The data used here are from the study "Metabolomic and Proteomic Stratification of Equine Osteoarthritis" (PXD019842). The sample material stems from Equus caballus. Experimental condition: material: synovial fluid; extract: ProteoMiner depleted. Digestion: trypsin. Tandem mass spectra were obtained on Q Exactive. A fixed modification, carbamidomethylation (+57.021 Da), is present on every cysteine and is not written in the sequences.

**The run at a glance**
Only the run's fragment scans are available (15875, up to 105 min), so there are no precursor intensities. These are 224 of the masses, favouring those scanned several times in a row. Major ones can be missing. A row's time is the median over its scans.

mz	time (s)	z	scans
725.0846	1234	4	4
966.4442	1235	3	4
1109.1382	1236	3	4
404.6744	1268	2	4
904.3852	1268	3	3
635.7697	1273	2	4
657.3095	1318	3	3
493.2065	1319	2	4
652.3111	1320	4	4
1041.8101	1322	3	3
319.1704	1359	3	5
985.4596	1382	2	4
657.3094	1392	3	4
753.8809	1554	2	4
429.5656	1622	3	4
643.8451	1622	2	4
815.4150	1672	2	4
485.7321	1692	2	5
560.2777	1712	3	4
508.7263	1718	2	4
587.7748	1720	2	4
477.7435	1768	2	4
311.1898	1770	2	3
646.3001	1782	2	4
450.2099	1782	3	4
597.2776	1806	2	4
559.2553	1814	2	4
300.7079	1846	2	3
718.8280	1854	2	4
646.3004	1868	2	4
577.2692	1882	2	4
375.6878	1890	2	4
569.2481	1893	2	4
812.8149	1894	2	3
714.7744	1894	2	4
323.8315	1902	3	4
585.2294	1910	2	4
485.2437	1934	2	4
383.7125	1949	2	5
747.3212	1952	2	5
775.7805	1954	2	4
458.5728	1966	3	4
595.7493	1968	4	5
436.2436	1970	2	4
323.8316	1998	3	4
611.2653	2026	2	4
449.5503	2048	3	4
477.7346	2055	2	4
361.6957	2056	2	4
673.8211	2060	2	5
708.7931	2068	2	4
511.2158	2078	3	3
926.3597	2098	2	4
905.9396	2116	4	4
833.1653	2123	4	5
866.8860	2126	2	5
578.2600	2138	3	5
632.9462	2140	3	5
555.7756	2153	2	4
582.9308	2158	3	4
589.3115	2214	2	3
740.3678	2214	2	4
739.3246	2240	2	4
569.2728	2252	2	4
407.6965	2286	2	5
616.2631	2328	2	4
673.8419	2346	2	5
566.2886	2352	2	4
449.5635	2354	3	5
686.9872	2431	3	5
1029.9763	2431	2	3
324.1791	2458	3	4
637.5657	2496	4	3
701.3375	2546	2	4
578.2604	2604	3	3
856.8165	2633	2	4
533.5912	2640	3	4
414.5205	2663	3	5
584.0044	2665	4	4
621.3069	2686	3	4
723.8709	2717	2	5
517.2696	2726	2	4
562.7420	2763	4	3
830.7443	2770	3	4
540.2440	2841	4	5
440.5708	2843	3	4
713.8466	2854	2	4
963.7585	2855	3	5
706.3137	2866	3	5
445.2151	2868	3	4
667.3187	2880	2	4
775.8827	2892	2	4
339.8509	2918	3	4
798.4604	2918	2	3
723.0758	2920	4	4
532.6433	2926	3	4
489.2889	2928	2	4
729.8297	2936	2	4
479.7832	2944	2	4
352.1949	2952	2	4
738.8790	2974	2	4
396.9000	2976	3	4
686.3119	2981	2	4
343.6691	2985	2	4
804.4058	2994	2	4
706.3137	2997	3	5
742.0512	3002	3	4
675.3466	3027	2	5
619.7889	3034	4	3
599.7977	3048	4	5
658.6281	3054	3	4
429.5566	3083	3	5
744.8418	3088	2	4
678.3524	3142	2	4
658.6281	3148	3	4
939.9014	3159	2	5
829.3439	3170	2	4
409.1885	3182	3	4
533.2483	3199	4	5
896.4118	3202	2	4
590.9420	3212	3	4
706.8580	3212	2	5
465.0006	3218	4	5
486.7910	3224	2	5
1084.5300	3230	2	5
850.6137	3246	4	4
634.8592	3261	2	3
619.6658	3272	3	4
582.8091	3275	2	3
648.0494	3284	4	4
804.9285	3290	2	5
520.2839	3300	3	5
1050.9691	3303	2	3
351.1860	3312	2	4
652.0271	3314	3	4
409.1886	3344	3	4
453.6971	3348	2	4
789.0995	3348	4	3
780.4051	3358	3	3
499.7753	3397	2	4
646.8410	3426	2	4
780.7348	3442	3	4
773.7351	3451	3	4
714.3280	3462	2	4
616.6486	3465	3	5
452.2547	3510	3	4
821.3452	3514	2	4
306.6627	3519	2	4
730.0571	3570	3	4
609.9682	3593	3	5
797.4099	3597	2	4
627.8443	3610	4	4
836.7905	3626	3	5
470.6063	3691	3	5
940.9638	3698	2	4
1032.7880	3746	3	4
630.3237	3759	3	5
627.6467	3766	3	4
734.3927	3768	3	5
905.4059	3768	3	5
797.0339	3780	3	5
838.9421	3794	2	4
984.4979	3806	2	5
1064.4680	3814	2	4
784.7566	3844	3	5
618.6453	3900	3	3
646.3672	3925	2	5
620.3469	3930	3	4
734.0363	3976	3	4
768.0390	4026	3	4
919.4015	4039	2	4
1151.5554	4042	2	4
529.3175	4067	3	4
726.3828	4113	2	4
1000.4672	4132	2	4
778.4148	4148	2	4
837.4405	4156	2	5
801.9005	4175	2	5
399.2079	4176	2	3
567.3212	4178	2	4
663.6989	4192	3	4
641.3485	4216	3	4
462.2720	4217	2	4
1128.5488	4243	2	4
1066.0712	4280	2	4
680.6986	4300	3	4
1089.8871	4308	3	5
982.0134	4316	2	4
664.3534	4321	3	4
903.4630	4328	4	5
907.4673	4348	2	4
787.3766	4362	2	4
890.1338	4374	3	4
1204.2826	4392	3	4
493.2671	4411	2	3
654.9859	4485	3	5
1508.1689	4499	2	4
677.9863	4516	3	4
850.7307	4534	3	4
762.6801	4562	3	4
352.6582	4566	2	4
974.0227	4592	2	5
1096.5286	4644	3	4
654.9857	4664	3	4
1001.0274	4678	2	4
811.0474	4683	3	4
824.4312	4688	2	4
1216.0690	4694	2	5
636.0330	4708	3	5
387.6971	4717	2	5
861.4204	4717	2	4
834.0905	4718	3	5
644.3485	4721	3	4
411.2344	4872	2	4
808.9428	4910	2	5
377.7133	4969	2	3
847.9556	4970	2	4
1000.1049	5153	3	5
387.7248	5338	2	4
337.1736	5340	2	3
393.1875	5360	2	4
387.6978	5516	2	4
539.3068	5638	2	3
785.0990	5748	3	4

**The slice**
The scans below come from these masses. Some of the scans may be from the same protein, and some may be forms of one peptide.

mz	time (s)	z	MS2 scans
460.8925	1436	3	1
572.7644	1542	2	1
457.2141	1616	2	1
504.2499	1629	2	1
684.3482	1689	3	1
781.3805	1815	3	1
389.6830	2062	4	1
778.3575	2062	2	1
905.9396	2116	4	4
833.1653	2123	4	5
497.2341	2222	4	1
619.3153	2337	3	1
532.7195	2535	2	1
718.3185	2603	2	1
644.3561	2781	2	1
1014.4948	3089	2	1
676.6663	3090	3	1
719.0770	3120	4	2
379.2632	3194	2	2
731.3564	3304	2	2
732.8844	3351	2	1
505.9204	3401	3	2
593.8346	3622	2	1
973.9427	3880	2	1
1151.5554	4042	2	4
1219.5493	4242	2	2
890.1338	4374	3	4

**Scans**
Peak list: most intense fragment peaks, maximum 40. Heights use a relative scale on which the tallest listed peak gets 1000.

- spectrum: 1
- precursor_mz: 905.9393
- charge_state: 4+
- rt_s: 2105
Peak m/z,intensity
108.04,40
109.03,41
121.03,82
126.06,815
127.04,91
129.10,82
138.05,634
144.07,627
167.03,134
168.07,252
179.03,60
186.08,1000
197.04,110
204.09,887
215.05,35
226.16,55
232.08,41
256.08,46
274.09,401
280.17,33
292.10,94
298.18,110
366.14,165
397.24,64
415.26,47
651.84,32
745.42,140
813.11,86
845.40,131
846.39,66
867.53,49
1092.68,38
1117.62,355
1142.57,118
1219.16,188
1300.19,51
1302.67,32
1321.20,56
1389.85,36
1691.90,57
Peptide call: no peptide assigned

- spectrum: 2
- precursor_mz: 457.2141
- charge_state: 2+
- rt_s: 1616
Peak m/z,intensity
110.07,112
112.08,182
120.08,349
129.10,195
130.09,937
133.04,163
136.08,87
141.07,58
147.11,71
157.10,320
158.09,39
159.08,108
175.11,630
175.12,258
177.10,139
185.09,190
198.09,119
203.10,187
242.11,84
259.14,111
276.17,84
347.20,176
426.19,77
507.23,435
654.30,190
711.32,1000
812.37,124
Peptide call: TTGFCATR (almost certain)
Interpreted peaks: 120.08 = imm(F), 133.04 = imm(C(cam)), 141.07 = internal-TG-H2O, 158.09 = y1-NH3, 159.08 = internal-TG, 175.11 = a2, 175.12 = y1, 185.09 = b2-H2O, 203.10 = b2, 242.11 = b3-H2O, 259.14 = y2-NH3, 276.17 = y2, 347.20 = y3, 507.23 = y4, 654.30 = y5, 711.32 = y6, 812.37 = y7

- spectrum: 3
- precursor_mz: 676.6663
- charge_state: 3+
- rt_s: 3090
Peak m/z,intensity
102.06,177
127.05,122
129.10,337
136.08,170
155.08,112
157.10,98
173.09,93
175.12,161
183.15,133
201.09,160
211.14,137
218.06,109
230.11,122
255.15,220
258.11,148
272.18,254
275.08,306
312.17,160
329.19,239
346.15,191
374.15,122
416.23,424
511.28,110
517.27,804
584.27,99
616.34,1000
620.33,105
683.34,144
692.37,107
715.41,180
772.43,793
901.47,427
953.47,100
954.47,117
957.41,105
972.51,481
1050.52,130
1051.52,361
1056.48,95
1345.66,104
Peptide call: GDSGGPLVCGGVAEGVVTSGPR (almost certain)
Interpreted peaks: 102.06 = imm(E), 129.10 = internal-GV-CO, 155.08 = internal-GP, 157.10 = internal-GV, 173.09 = internal-AE-CO, 175.12 = y1, 183.15 = internal-PL-CO, 201.09 = internal-AE, 211.14 = internal-PL, 218.06 = internal-CG, 255.15 = y2-NH3, 258.11 = internal-AEG, 272.18 = y2, 275.08 = internal-CGG, 312.17 = y3-NH3, 329.19 = y3, 374.15 = internal-VCGG, 416.23 = y4, 517.27 = y5, 584.27 = b7, 616.34 = y6, 683.34 = b8, 715.41 = y7, 772.43 = y8, 901.47 = y9, 957.41 = b11, 972.51 = y10, 1056.48 = b12, 1345.66 = y14

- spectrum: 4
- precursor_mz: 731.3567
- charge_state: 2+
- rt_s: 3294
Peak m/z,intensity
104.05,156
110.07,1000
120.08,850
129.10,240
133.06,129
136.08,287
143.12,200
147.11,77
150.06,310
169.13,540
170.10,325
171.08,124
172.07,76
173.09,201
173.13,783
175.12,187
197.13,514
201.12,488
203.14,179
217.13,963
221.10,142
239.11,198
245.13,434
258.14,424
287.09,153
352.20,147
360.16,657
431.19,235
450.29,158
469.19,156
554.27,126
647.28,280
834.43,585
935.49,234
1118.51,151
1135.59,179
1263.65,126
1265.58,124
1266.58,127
Peptide call: VPFDAATLHTSTAM (highly likely)
Interpreted peaks: 104.05 = imm(M), 110.07 = imm(H), 120.08 = imm(F), 150.06 = y1, 169.13 = a2, 197.13 = b2, 221.10 = y2, 352.20 = internal-TLH, 360.16 = internal-PFD, 431.19 = internal-PFDA, 647.28 = y6, 1118.51 = y11, 1265.58 = y12, 1266.58 = y12 iso1

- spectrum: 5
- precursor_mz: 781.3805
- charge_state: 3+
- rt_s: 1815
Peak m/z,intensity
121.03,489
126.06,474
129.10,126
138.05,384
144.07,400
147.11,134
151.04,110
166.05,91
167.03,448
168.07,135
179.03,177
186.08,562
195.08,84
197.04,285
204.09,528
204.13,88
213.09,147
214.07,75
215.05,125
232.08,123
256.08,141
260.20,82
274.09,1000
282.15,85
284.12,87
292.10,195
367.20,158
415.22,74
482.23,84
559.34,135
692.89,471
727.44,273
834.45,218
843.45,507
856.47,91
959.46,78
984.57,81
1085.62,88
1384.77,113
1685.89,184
Peptide call: ETAPTTTKEPAPTTLK with O-linked sugar of composition HexNAc1Hex1NeuAc1 (+656.228 Da) (unlocalised) (highly likely)
Interpreted peaks: 129.10 = y1-H2O, 138.05 = HexNAc fragment, 144.07 = HexNAc fragment, 147.11 = y1, 168.07 = HexNAc-2H2O, 186.08 = HexNAc-H2O, 204.09 = HexNAc, 213.09 = b2-H2O, 260.20 = y2, 274.09 = NeuAc-H2O, 284.12 = b3-H2O, 292.10 = NeuAc, 367.20 = internal-PAPT, 482.23 = b5-H2O, 559.34 = y5, 692.89 = y13++, 727.44 = y7, 843.45 = Y0++, 856.47 = y8, 959.46 = b9, 984.57 = y9, 1085.62 = y10, 1384.77 = y13, 1685.89 = Y0

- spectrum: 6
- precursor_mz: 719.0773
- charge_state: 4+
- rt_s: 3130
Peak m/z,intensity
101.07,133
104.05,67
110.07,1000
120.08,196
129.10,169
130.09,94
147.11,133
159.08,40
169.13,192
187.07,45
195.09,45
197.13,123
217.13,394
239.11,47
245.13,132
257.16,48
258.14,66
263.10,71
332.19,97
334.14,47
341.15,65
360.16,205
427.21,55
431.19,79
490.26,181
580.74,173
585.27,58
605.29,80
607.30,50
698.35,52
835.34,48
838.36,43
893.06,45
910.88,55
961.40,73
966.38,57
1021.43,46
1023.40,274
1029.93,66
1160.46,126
Peptide call: VPFDAATLHTSTAMAAQHGMDDDGTGQK (highly likely)
Interpreted peaks: 101.07 = imm(Q), 104.05 = imm(M), 110.07 = imm(H), 120.08 = imm(F), 129.10 = y1-H2O, 130.09 = y1-NH3, 147.11 = y1, 159.08 = internal-GT, 169.13 = a2, 187.07 = internal-DA, 195.09 = internal-HG, 197.13 = b2, 217.13 = internal-PF-CO, 239.11 = internal-HT, 245.13 = internal-PF, 257.16 = y2-H2O, 258.14 = y2-NH3, 263.10 = internal-FD, 332.19 = y3, 334.14 = internal-FDA, 360.16 = internal-PFD, 431.19 = internal-PFDA, 490.26 = y5, 580.74 = y11++, 605.29 = y6, 835.34 = y8, 893.06 = y26+++, 910.88 = y18++, 961.40 = y19++, 966.38 = y9, 1021.43 = y20-NH3++, 1023.40 = y10, 1029.93 = y20++, 1160.46 = y11

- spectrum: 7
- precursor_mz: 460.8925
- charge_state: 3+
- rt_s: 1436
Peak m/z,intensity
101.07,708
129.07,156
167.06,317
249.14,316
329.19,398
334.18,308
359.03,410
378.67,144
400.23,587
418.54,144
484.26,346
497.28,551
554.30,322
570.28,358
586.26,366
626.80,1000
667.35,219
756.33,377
Peptide call: GAP[Oxidation]GDRGSP[Oxidation]GPAGPR (highly likely)
Interpreted peaks: 101.07 = a2, 129.07 = b2, 249.14 = y5++, 329.19 = y3, 334.18 = y7++, 400.23 = y4, 484.26 = y10++, 497.28 = y5, 554.30 = y6, 570.28 = y12++, 586.26 = internal-P[Oxidation]GDRGS, 626.80 = y13++, 667.35 = y7

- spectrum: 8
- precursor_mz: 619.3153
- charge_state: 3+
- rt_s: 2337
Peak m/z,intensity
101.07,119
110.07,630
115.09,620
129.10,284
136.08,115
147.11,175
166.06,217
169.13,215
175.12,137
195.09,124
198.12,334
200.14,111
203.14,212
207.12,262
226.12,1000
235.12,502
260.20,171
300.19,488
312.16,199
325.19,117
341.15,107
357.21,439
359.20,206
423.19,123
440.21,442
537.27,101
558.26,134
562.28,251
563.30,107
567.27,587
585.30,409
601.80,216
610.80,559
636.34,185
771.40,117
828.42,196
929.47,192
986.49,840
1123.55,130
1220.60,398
Peptide call: PQVDPVPHGTGSVPESPR (almost certain)
Interpreted peaks: 101.07 = imm(Q), 110.07 = imm(H), 175.12 = y1, 195.09 = internal-HG, 198.12 = a2, 207.12 = internal-PH-CO, 226.12 = b2, 235.12 = internal-PH, 312.16 = internal-VDP, 325.19 = b3, 359.20 = y3, 423.19 = b4-NH3, 440.21 = b4, 537.27 = b5, 562.28 = y11++, 585.30 = y5, 601.80 = y12-H2O++, 610.80 = y12++, 636.34 = b6, 771.40 = y7, 828.42 = y8, 929.47 = y9, 986.49 = y10, 1123.55 = y11, 1220.60 = y12

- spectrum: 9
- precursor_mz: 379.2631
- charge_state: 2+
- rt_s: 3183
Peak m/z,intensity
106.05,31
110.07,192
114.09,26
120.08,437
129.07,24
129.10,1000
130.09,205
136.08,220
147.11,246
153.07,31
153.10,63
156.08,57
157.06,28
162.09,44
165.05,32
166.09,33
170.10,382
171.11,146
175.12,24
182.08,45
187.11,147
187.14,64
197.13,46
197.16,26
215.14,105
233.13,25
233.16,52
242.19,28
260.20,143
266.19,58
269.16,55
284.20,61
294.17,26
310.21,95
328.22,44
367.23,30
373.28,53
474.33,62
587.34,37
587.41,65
Peptide call: GLLTILK (more likely than not); else VALTLIK (less likely)
More than one sequence is compatible with the scan.
Interpreted peaks for the leading candidate: 129.10 = y1-H2O, 130.09 = y1-NH3, 147.11 = y1, 153.10 = b2-H2O, 171.11 = b2, 242.19 = y2-H2O, 260.20 = y2, 266.19 = b3-H2O, 284.20 = b3, 310.21 = internal-LLT-H2O, 328.22 = internal-LLT, 367.23 = b4-H2O, 373.28 = y3, 474.33 = y4, 587.41 = y5

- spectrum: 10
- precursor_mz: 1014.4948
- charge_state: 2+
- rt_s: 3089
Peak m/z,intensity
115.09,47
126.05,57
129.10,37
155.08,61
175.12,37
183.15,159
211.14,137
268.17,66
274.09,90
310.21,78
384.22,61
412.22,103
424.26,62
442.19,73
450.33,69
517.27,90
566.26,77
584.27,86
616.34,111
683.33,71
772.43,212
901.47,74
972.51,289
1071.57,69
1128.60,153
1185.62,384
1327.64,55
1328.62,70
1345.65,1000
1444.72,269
Same neutral mass as scan 3, at another charge and at about the same time. Recurring here: that scan's b8, y1, y5, y6, y8, y9, y10 and y14.
Peptide call: GDSGGPLVCGGVAEGVVTSGPR (almost certain)
Interpreted peaks: 155.08 = internal-GP, 175.12 = y1, 183.15 = internal-PL-CO, 211.14 = internal-PL, 268.17 = internal-GPL, 310.21 = internal-PLV, 517.27 = y5, 566.26 = b7-H2O, 584.27 = b7, 616.34 = y6, 683.33 = b8, 772.43 = y8, 901.47 = y9, 972.51 = y10, 1071.57 = y11, 1128.60 = y12, 1185.62 = y13, 1327.64 = y14-H2O, 1328.62 = y14-NH3, 1345.65 = y14, 1444.72 = y15

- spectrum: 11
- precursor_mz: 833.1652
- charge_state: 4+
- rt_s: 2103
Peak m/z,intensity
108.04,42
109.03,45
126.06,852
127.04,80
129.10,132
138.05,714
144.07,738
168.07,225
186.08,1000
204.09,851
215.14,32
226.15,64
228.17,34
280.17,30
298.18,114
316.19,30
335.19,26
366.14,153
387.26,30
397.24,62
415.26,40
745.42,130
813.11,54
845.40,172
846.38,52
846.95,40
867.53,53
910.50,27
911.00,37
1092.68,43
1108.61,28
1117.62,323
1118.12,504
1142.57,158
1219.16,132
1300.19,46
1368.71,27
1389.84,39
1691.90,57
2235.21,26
Peptide call: ITTVKPINPKPSLPPNSDTSK with O-linked sugar of composition HexNAc3Hex3 (+1095.397 Da) (unlocalised) (highly likely)
Interpreted peaks: 129.10 = y1-H2O, 138.05 = HexNAc fragment, 144.07 = HexNAc fragment, 168.07 = HexNAc-2H2O, 186.08 = HexNAc-H2O, 204.09 = HexNAc, 215.14 = b2, 226.15 = internal-KP, 228.17 = internal-VK, 298.18 = b3-H2O, 316.19 = b3, 335.19 = y3, 366.14 = HexHexNAc, 387.26 = a4, 397.24 = b11+++, 415.26 = b4, 745.42 = Y0+++, 813.11 = Y1+++, 845.40 = y8, 867.53 = b8, 910.50 = y17++, 911.00 = y17++ iso1, 1092.68 = b10, 1117.62 = Y0++, 1118.12 = Y0++ iso1, 1142.57 = y11, 1219.16 = Y1++, 1389.84 = b13, 1691.90 = y16

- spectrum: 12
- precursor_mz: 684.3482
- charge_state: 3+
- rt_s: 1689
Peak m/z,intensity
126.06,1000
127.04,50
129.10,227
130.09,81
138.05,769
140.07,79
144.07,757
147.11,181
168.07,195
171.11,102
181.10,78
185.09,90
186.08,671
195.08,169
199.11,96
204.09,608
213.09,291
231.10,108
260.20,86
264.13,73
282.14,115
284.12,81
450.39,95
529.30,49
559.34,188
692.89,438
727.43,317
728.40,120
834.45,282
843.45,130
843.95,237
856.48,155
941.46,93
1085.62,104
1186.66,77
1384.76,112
Peptide call: ETAPTTTKEPAPTTLK with O-linked sugar of composition HexNAc1Hex1 (+365.132 Da) (unlocalised) (highly likely)
Interpreted peaks: 129.10 = y1-H2O, 130.09 = y1-NH3, 138.05 = HexNAc fragment, 144.07 = HexNAc fragment, 147.11 = y1, 168.07 = HexNAc-2H2O, 171.11 = internal-PT-CO, 181.10 = internal-PT-H2O, 186.08 = HexNAc-H2O, 199.11 = internal-PT, 204.09 = HexNAc, 213.09 = b2-H2O, 231.10 = b2, 260.20 = y2, 284.12 = b3-H2O, 529.30 = internal-PTTTK, 559.34 = y5, 692.89 = y13++, 727.43 = y7, 728.40 = y14++, 843.45 = Y0++, 843.95 = Y0++ iso1, 856.48 = y8, 941.46 = b9-H2O, 1085.62 = y10, 1186.66 = y11, 1384.76 = y13

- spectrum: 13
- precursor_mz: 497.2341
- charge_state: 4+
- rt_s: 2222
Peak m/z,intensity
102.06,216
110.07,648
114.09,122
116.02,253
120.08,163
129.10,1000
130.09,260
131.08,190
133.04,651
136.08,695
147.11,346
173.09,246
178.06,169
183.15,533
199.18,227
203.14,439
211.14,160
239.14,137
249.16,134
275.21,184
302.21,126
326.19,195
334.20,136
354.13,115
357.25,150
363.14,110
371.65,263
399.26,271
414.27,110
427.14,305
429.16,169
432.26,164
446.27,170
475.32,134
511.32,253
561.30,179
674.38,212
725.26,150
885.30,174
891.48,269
Peptide call: CEHPNSCPLSAEESIKK (highly likely)
Interpreted peaks: 102.06 = imm(E), 110.07 = imm(H), 129.10 = y1-H2O, 130.09 = y1-NH3, 133.04 = a1, 147.11 = y1, 275.21 = y2, 354.13 = b6-H2O++, 363.14 = b6++, 427.14 = b3, 475.32 = y4, 725.26 = b6, 885.30 = b7, 891.48 = y8

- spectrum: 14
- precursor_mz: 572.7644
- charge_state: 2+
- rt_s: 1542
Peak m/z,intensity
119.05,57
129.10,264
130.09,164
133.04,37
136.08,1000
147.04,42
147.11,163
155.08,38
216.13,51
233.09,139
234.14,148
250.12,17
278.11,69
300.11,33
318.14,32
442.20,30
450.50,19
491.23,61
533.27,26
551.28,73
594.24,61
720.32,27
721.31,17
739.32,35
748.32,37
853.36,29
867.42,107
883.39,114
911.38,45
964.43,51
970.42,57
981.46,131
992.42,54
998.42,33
Peptide call: YNCRPGYSK (almost certain)
Interpreted peaks: 129.10 = y1-H2O, 130.09 = y1-NH3, 133.04 = imm(C(cam)), 136.08 = imm(Y), 147.11 = y1, 155.08 = internal-PG, 216.13 = y2-H2O, 234.14 = y2, 250.12 = a2, 278.11 = b2, 318.14 = internal-PGY, 491.23 = y8++, 533.27 = y5-H2O, 551.28 = y5, 594.24 = b4, 720.32 = a6, 748.32 = b6, 867.42 = y7, 883.39 = a7, 911.38 = b7, 964.43 = y8-NH3, 970.42 = a8, 981.46 = y8, 998.42 = b8

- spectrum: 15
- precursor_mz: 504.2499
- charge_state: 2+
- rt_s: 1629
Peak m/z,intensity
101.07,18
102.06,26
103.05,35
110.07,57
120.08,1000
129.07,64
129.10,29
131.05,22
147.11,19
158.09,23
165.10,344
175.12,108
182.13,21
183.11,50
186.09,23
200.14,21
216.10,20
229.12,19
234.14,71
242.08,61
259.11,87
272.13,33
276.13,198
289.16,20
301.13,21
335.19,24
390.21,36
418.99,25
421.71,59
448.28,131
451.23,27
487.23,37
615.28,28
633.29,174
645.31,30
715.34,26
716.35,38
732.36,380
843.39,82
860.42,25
Peptide call: FQVENTNR (almost certain)
Interpreted peaks: 101.07 = imm(Q), 102.06 = imm(E), 120.08 = imm(F), 158.09 = y1-NH3, 175.12 = y1, 216.10 = internal-NT, 229.12 = internal-VE, 259.11 = b2-NH3, 272.13 = y2-NH3, 276.13 = b2, 289.16 = y2, 390.21 = y3, 421.71 = y7-H2O++, 615.28 = y5-H2O, 633.29 = y5, 715.34 = y6-NH3, 732.36 = y6, 843.39 = y7-NH3, 860.42 = y7

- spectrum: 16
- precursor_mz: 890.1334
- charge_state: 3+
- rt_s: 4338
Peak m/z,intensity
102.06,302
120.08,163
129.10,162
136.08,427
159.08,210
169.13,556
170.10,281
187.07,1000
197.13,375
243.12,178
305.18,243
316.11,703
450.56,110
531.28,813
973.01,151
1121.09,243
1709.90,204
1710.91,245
Peptide call: ADELPVVSNLILDRNPYLDPEASK (about even)
Interpreted peaks: 102.06 = imm(E), 129.10 = y1-H2O, 136.08 = imm(Y), 159.08 = a2, 169.13 = internal-PV-CO, 187.07 = b2, 197.13 = internal-PV, 305.18 = y3, 316.11 = b3, 531.28 = y5, 973.01 = y17++

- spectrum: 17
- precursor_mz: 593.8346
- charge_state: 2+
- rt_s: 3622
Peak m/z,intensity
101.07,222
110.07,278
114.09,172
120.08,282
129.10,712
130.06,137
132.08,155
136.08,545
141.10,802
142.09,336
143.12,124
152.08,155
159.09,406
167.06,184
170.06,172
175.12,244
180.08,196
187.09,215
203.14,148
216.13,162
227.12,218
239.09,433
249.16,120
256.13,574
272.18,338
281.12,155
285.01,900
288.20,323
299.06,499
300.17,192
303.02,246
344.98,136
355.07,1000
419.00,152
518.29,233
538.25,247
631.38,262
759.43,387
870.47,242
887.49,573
Peptide call: LWQQLTELR (almost certain)
Interpreted peaks: 101.07 = imm(Q), 159.09 = imm(W), 175.12 = y1, 272.18 = a2, 288.20 = y2, 300.17 = b2, 518.29 = y4, 631.38 = y5, 759.43 = y6, 870.47 = y7-NH3, 887.49 = y7

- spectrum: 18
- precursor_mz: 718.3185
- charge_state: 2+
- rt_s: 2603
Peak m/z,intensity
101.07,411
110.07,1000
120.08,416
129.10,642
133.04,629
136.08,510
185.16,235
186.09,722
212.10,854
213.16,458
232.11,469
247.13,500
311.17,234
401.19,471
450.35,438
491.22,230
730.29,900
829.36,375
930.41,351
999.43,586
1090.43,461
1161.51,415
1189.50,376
Peptide call: SCRPNDVTCVLD (highly likely)
Interpreted peaks: 133.04 = imm(C(cam)), 247.13 = y2, 730.29 = b6, 829.36 = b7, 930.41 = b8, 1090.43 = b9, 1161.51 = a10, 1189.50 = b10

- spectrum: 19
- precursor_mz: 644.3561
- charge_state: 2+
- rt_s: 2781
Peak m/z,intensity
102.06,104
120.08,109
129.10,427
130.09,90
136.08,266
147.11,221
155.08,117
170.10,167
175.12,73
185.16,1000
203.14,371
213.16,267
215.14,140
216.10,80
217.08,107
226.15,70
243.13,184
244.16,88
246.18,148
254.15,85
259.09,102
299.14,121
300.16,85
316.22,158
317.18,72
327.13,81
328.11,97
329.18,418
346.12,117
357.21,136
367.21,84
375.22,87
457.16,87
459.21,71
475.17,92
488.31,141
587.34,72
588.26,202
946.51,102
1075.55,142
Peptide call: VIESEEIIEVK (almost certain)
Interpreted peaks: 102.06 = imm(E), 129.10 = y1-H2O, 130.09 = y1-NH3, 147.11 = y1, 185.16 = a2, 213.16 = b2, 246.18 = y2, 328.11 = internal-ESE-H2O, 346.12 = internal-ESE, 357.21 = y3-H2O, 375.22 = y3, 459.21 = internal-IESE, 475.17 = internal-ESEE, 488.31 = y4, 946.51 = y8, 1075.55 = y9

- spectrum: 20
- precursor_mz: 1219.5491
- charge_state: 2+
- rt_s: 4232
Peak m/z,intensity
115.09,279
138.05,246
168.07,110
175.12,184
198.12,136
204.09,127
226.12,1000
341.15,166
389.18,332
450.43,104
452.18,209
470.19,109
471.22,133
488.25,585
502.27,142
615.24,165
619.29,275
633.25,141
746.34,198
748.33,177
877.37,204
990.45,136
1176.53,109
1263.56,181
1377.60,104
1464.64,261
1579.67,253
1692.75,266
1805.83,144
Peptide call: EDPQYLLDSNSWIEEMPSER (almost certain)
Interpreted peaks: 175.12 = y1, 198.12 = internal-PQ-CO, 226.12 = internal-PQ, 341.15 = internal-DPQ, 389.18 = internal-PQY, 452.18 = b4-H2O, 470.19 = b4, 471.22 = y4-NH3, 488.25 = y4, 502.27 = internal-PQYL, 615.24 = b5-H2O, 619.29 = y5, 633.25 = b5, 746.34 = b6, 748.33 = y6, 877.37 = y7, 990.45 = y8, 1176.53 = y9, 1263.56 = y10, 1377.60 = y11, 1464.64 = y12, 1579.67 = y13, 1692.75 = y14, 1805.83 = y15

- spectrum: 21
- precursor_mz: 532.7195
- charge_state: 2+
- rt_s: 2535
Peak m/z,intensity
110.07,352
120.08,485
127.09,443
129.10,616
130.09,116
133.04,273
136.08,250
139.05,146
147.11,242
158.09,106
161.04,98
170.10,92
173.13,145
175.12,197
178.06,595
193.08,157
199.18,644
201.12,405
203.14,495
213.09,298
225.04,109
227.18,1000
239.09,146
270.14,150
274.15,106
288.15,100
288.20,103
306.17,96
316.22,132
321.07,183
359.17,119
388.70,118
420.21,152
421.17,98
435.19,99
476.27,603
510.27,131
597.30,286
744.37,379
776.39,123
Peptide call: CCFSFTSR (almost certain)
Interpreted peaks: 120.08 = imm(F), 133.04 = a1, 158.09 = y1-NH3, 175.12 = y1, 321.07 = b2, 510.27 = y4, 597.30 = y5, 744.37 = y6

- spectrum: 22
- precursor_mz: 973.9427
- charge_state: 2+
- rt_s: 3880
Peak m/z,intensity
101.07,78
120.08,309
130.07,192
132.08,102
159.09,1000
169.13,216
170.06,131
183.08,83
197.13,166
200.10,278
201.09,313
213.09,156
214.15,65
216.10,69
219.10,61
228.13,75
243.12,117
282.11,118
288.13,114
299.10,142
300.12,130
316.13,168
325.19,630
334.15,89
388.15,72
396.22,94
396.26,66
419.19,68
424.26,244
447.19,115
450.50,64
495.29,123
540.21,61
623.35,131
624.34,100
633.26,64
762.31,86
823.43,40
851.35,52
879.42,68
Peptide call: AQPVQVAEGSEPDSFWEA (highly likely)
Interpreted peaks: 101.07 = imm(Q), 120.08 = imm(F), 159.09 = imm(W), 183.08 = b2-NH3, 200.10 = b2, 201.09 = y2-H2O, 219.10 = y2, 282.11 = internal-PDS-H2O, 300.12 = internal-PDS, 325.19 = internal-QPV, 396.22 = b4, 424.26 = internal-PVQV, 447.19 = internal-PDSF, 495.29 = internal-PVQVA, 623.35 = b6, 624.34 = internal-PVQVAE, 762.31 = internal-PDSFWE, 823.43 = b8, 851.35 = y7

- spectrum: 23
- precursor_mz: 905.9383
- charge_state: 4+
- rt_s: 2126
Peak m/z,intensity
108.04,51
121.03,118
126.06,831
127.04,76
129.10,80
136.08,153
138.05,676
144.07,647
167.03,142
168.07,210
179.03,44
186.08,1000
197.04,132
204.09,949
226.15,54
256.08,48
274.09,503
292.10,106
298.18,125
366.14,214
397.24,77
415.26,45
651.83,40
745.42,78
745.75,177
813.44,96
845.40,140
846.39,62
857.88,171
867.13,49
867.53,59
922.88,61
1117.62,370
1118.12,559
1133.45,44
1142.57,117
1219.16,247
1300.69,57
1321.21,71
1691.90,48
Peptide call: none found

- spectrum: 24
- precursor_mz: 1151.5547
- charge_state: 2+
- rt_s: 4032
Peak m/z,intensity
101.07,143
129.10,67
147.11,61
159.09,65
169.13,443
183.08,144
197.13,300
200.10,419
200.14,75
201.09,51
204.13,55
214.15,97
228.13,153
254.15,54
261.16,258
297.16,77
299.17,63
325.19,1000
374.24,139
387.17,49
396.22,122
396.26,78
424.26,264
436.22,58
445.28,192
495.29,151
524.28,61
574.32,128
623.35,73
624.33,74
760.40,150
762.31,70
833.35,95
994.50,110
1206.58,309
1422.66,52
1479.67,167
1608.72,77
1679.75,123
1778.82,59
Against scan 22, the neutral mass is about 355.22 Da heavier. The peaks in common include that scan's b2, b4 and b6. Moved by the same mass: scan 22's y2 to 574.32 (y6 here), y7 to 1206.58 (y11 here).
Peptide call: AQPVQVAEGSEPDSFWEALGGK (almost certain)
Interpreted peaks: 101.07 = imm(Q), 129.10 = y1-H2O, 147.11 = y1, 159.09 = imm(W), 169.13 = internal-PV-CO, 183.08 = b2-NH3, 197.13 = internal-PV, 200.10 = b2, 200.14 = internal-VQ-CO, 201.09 = internal-AE, 204.13 = y2, 228.13 = internal-VQ, 261.16 = y3, 297.16 = b3, 299.17 = internal-QVA, 325.19 = internal-QPV, 374.24 = y4, 387.17 = internal-WEA, 396.22 = b4, 424.26 = internal-PVQV, 445.28 = y5, 495.29 = internal-PVQVA, 524.28 = b5, 574.32 = y6, 623.35 = b6, 624.33 = internal-PVQVAE, 760.40 = y7, 762.31 = internal-PDSFWE, 994.50 = y9, 1206.58 = y11, 1422.66 = y13, 1479.67 = y14, 1608.72 = y15, 1679.75 = y16, 1778.82 = y17

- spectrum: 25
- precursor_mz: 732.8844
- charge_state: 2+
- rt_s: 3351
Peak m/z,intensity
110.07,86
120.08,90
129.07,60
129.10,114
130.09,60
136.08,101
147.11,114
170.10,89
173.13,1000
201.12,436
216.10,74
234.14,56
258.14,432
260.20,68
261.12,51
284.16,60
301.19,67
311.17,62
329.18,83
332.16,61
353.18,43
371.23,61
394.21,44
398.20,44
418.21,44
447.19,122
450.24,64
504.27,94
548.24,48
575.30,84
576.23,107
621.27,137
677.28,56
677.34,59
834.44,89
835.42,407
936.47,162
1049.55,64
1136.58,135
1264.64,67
Peptide call: SLGASLTPYADQ[Deamidated]LK (highly likely)
Interpreted peaks: 129.07 = internal-GA, 129.10 = y1-H2O, 130.09 = y1-NH3, 136.08 = imm(Y), 147.11 = y1, 173.13 = a2, 201.12 = b2, 216.10 = internal-GAS, 258.14 = b3, 260.20 = y2, 261.12 = internal-PY, 301.19 = a4, 311.17 = b4-H2O, 329.18 = b4, 332.16 = internal-PYA, 371.23 = y3-H2O, 398.20 = b5-H2O, 418.21 = y7++, 447.19 = internal-PYAD, 504.27 = y4, 575.30 = y5, 576.23 = internal-PYADQ[Deamidated], 835.42 = y7, 936.47 = y8, 1049.55 = y9, 1136.58 = y10, 1264.64 = y12

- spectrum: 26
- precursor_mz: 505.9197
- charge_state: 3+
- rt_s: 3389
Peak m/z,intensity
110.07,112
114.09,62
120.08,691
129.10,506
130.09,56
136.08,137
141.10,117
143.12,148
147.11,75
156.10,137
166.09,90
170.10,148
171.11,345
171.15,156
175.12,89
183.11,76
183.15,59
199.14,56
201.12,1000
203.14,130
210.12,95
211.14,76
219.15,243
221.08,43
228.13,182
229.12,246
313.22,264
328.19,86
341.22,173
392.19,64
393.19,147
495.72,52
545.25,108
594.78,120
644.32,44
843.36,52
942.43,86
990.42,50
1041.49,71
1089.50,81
Peptide call: IDVHTHFQMPYK (about even)
Interpreted peaks: 110.07 = imm(H), 120.08 = imm(F), 129.10 = y1-H2O, 130.09 = y1-NH3, 136.08 = imm(Y), 147.11 = y1, 201.12 = a2, 229.12 = b2, 328.19 = b3, 594.78 = y9++, 644.32 = y10++

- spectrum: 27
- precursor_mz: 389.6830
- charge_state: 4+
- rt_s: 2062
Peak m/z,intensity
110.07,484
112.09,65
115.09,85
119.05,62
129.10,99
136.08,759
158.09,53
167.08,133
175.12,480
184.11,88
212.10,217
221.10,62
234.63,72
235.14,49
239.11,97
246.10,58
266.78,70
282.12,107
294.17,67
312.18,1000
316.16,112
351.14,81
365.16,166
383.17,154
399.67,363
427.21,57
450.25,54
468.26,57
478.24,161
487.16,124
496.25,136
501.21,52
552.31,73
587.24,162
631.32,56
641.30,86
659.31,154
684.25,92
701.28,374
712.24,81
Peptide call: GSHTLYVPNCDHR (almost certain)
Interpreted peaks: 110.07 = imm(H), 112.09 = imm(R-NH3), 136.08 = imm(Y), 158.09 = y1-NH3, 175.12 = y1, 184.11 = internal-PN-CO, 212.10 = internal-PN, 221.10 = internal-HT-H2O, 239.11 = internal-HT, 266.78 = y6+++, 282.12 = b3, 294.17 = y2-H2O, 312.18 = y2, 351.14 = y5++, 365.16 = b4-H2O, 383.17 = b4, 399.67 = y6++, 427.21 = y3, 468.26 = a5, 478.24 = b5-H2O, 487.16 = internal-PNCD, 496.25 = b5, 587.24 = y4, 631.32 = a6, 641.30 = b6-H2O, 659.31 = b6, 684.25 = y5-NH3, 701.28 = y5

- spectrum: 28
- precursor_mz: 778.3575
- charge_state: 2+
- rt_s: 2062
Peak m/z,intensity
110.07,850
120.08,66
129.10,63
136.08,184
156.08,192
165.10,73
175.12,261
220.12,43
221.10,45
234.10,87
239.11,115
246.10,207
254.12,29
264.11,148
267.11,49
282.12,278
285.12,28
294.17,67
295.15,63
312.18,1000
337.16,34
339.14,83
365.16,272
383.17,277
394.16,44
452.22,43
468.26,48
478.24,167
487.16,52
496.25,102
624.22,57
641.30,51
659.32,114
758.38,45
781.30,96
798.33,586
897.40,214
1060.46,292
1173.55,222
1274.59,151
The same neutral mass as scan 27, in a different charge state and at about the same time. Recurring here: that scan's b3, b4, b5, b6, y1 and y2.
Peptide call: GSHTLYVPNCDHR (almost certain)
Interpreted peaks: 110.07 = imm(H), 136.08 = imm(Y), 175.12 = y1, 221.10 = internal-HT-H2O, 239.11 = internal-HT, 254.12 = a3, 264.11 = b3-H2O, 282.12 = b3, 294.17 = y2-H2O, 295.15 = y2-NH3, 312.18 = y2, 365.16 = b4-H2O, 383.17 = b4, 468.26 = a5, 478.24 = b5-H2O, 487.16 = internal-PNCD, 496.25 = b5, 624.22 = internal-PNCDH, 641.30 = b6-H2O, 659.32 = b6, 758.38 = b7, 781.30 = y6-NH3, 798.33 = y6, 897.40 = y7, 1060.46 = y8, 1173.55 = y9, 1274.59 = y10

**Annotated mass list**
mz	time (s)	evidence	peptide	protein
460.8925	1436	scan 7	GAP[Oxidation]GDRGSP[Oxidation]GPAGPR	COL3A1
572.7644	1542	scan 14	YNCRPGYSK	C4BPA
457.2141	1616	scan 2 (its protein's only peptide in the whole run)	TTGFCATR	COL5A1 (rests on one peptide)
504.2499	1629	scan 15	FQVENTNR	A2M
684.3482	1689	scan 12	ETAPTTTKEPAPTTLK plus O-linked sugar of composition HexNAc1Hex1 (+365.132 Da), site not determined	Uncharacterized protein (A0A9L0SX36)
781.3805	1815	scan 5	ETAPTTTKEPAPTTLK + O-linked sugar of composition HexNAc1Hex1NeuAc1 (+656.228 Da) (site open)	Uncharacterized protein (A0A9L0SX36)
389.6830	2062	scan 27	GSHTLYVPNCDHR	IGFBP6
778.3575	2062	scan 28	GSHTLYVPNCDHR	IGFBP6
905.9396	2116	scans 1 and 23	unassigned	-
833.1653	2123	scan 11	ITTVKPINPKPSLPPNSDTSK plus O-linked sugar of composition HexNAc3Hex3 (+1095.397 Da), site not determined	Uncharacterized protein (A0A9L0SX36)
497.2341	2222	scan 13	CEHPNSCPLSAEESIKK	ITGBL1
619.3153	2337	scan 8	PQVDPVPHGTGSVPESPR	FGA
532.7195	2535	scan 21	CCFSFTSR	C-C motif chemokine (F6RLX6)
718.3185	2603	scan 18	SCRPNDVTCVLD	FBLN1
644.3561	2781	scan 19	VIESEEIIEVK	Uncharacterized protein (A0A9L0SX36)
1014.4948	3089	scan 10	GDSGGPLVCGGVAEGVVTSGPR	Complement factor D (A0A3Q2LBP6)
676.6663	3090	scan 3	GDSGGPLVCGGVAEGVVTSGPR	Complement factor D (A0A3Q2LBP6)
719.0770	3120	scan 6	VPFDAATLHTSTAMAAQHGMDDDGTGQK	GSN
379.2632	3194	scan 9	GLLTILK (uncertain)	-
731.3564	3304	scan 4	VPFDAATLHTSTAM	GSN
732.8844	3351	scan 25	SLGASLTPYADQ[Deamidated]LK	APOA4
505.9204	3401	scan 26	IDVHTHFQMPYK (uncertain)	a variant or close relative of DPYSL2, if the peptide is right
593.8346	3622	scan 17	LWQQLTELR	TNFRSF6B
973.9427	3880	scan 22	AQPVQVAEGSEPDSFWEA	GSN
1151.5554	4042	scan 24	AQPVQVAEGSEPDSFWEALGGK	GSN
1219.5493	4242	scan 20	EDPQYLLDSNSWIEEMPSER	C4a anaphylatoxin (A0A9L0R7H5)
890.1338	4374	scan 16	ADELPVVSNLILDRNPYLDPEASK (uncertain)	CD14, if the peptide is right

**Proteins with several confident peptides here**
- Scans 4, 6, 22 and 24: 4 peptides of Gelsolin (GSN, Q28372). These scans cover residues 369-396 and 576-597 of its 731 residues.
- Scans 5, 11, 12 and 19: 3 peptides of Uncharacterized protein (A0A9L0SX36). These scans cover residues 56-66, 119-139 and 326-341 of its 813 residues.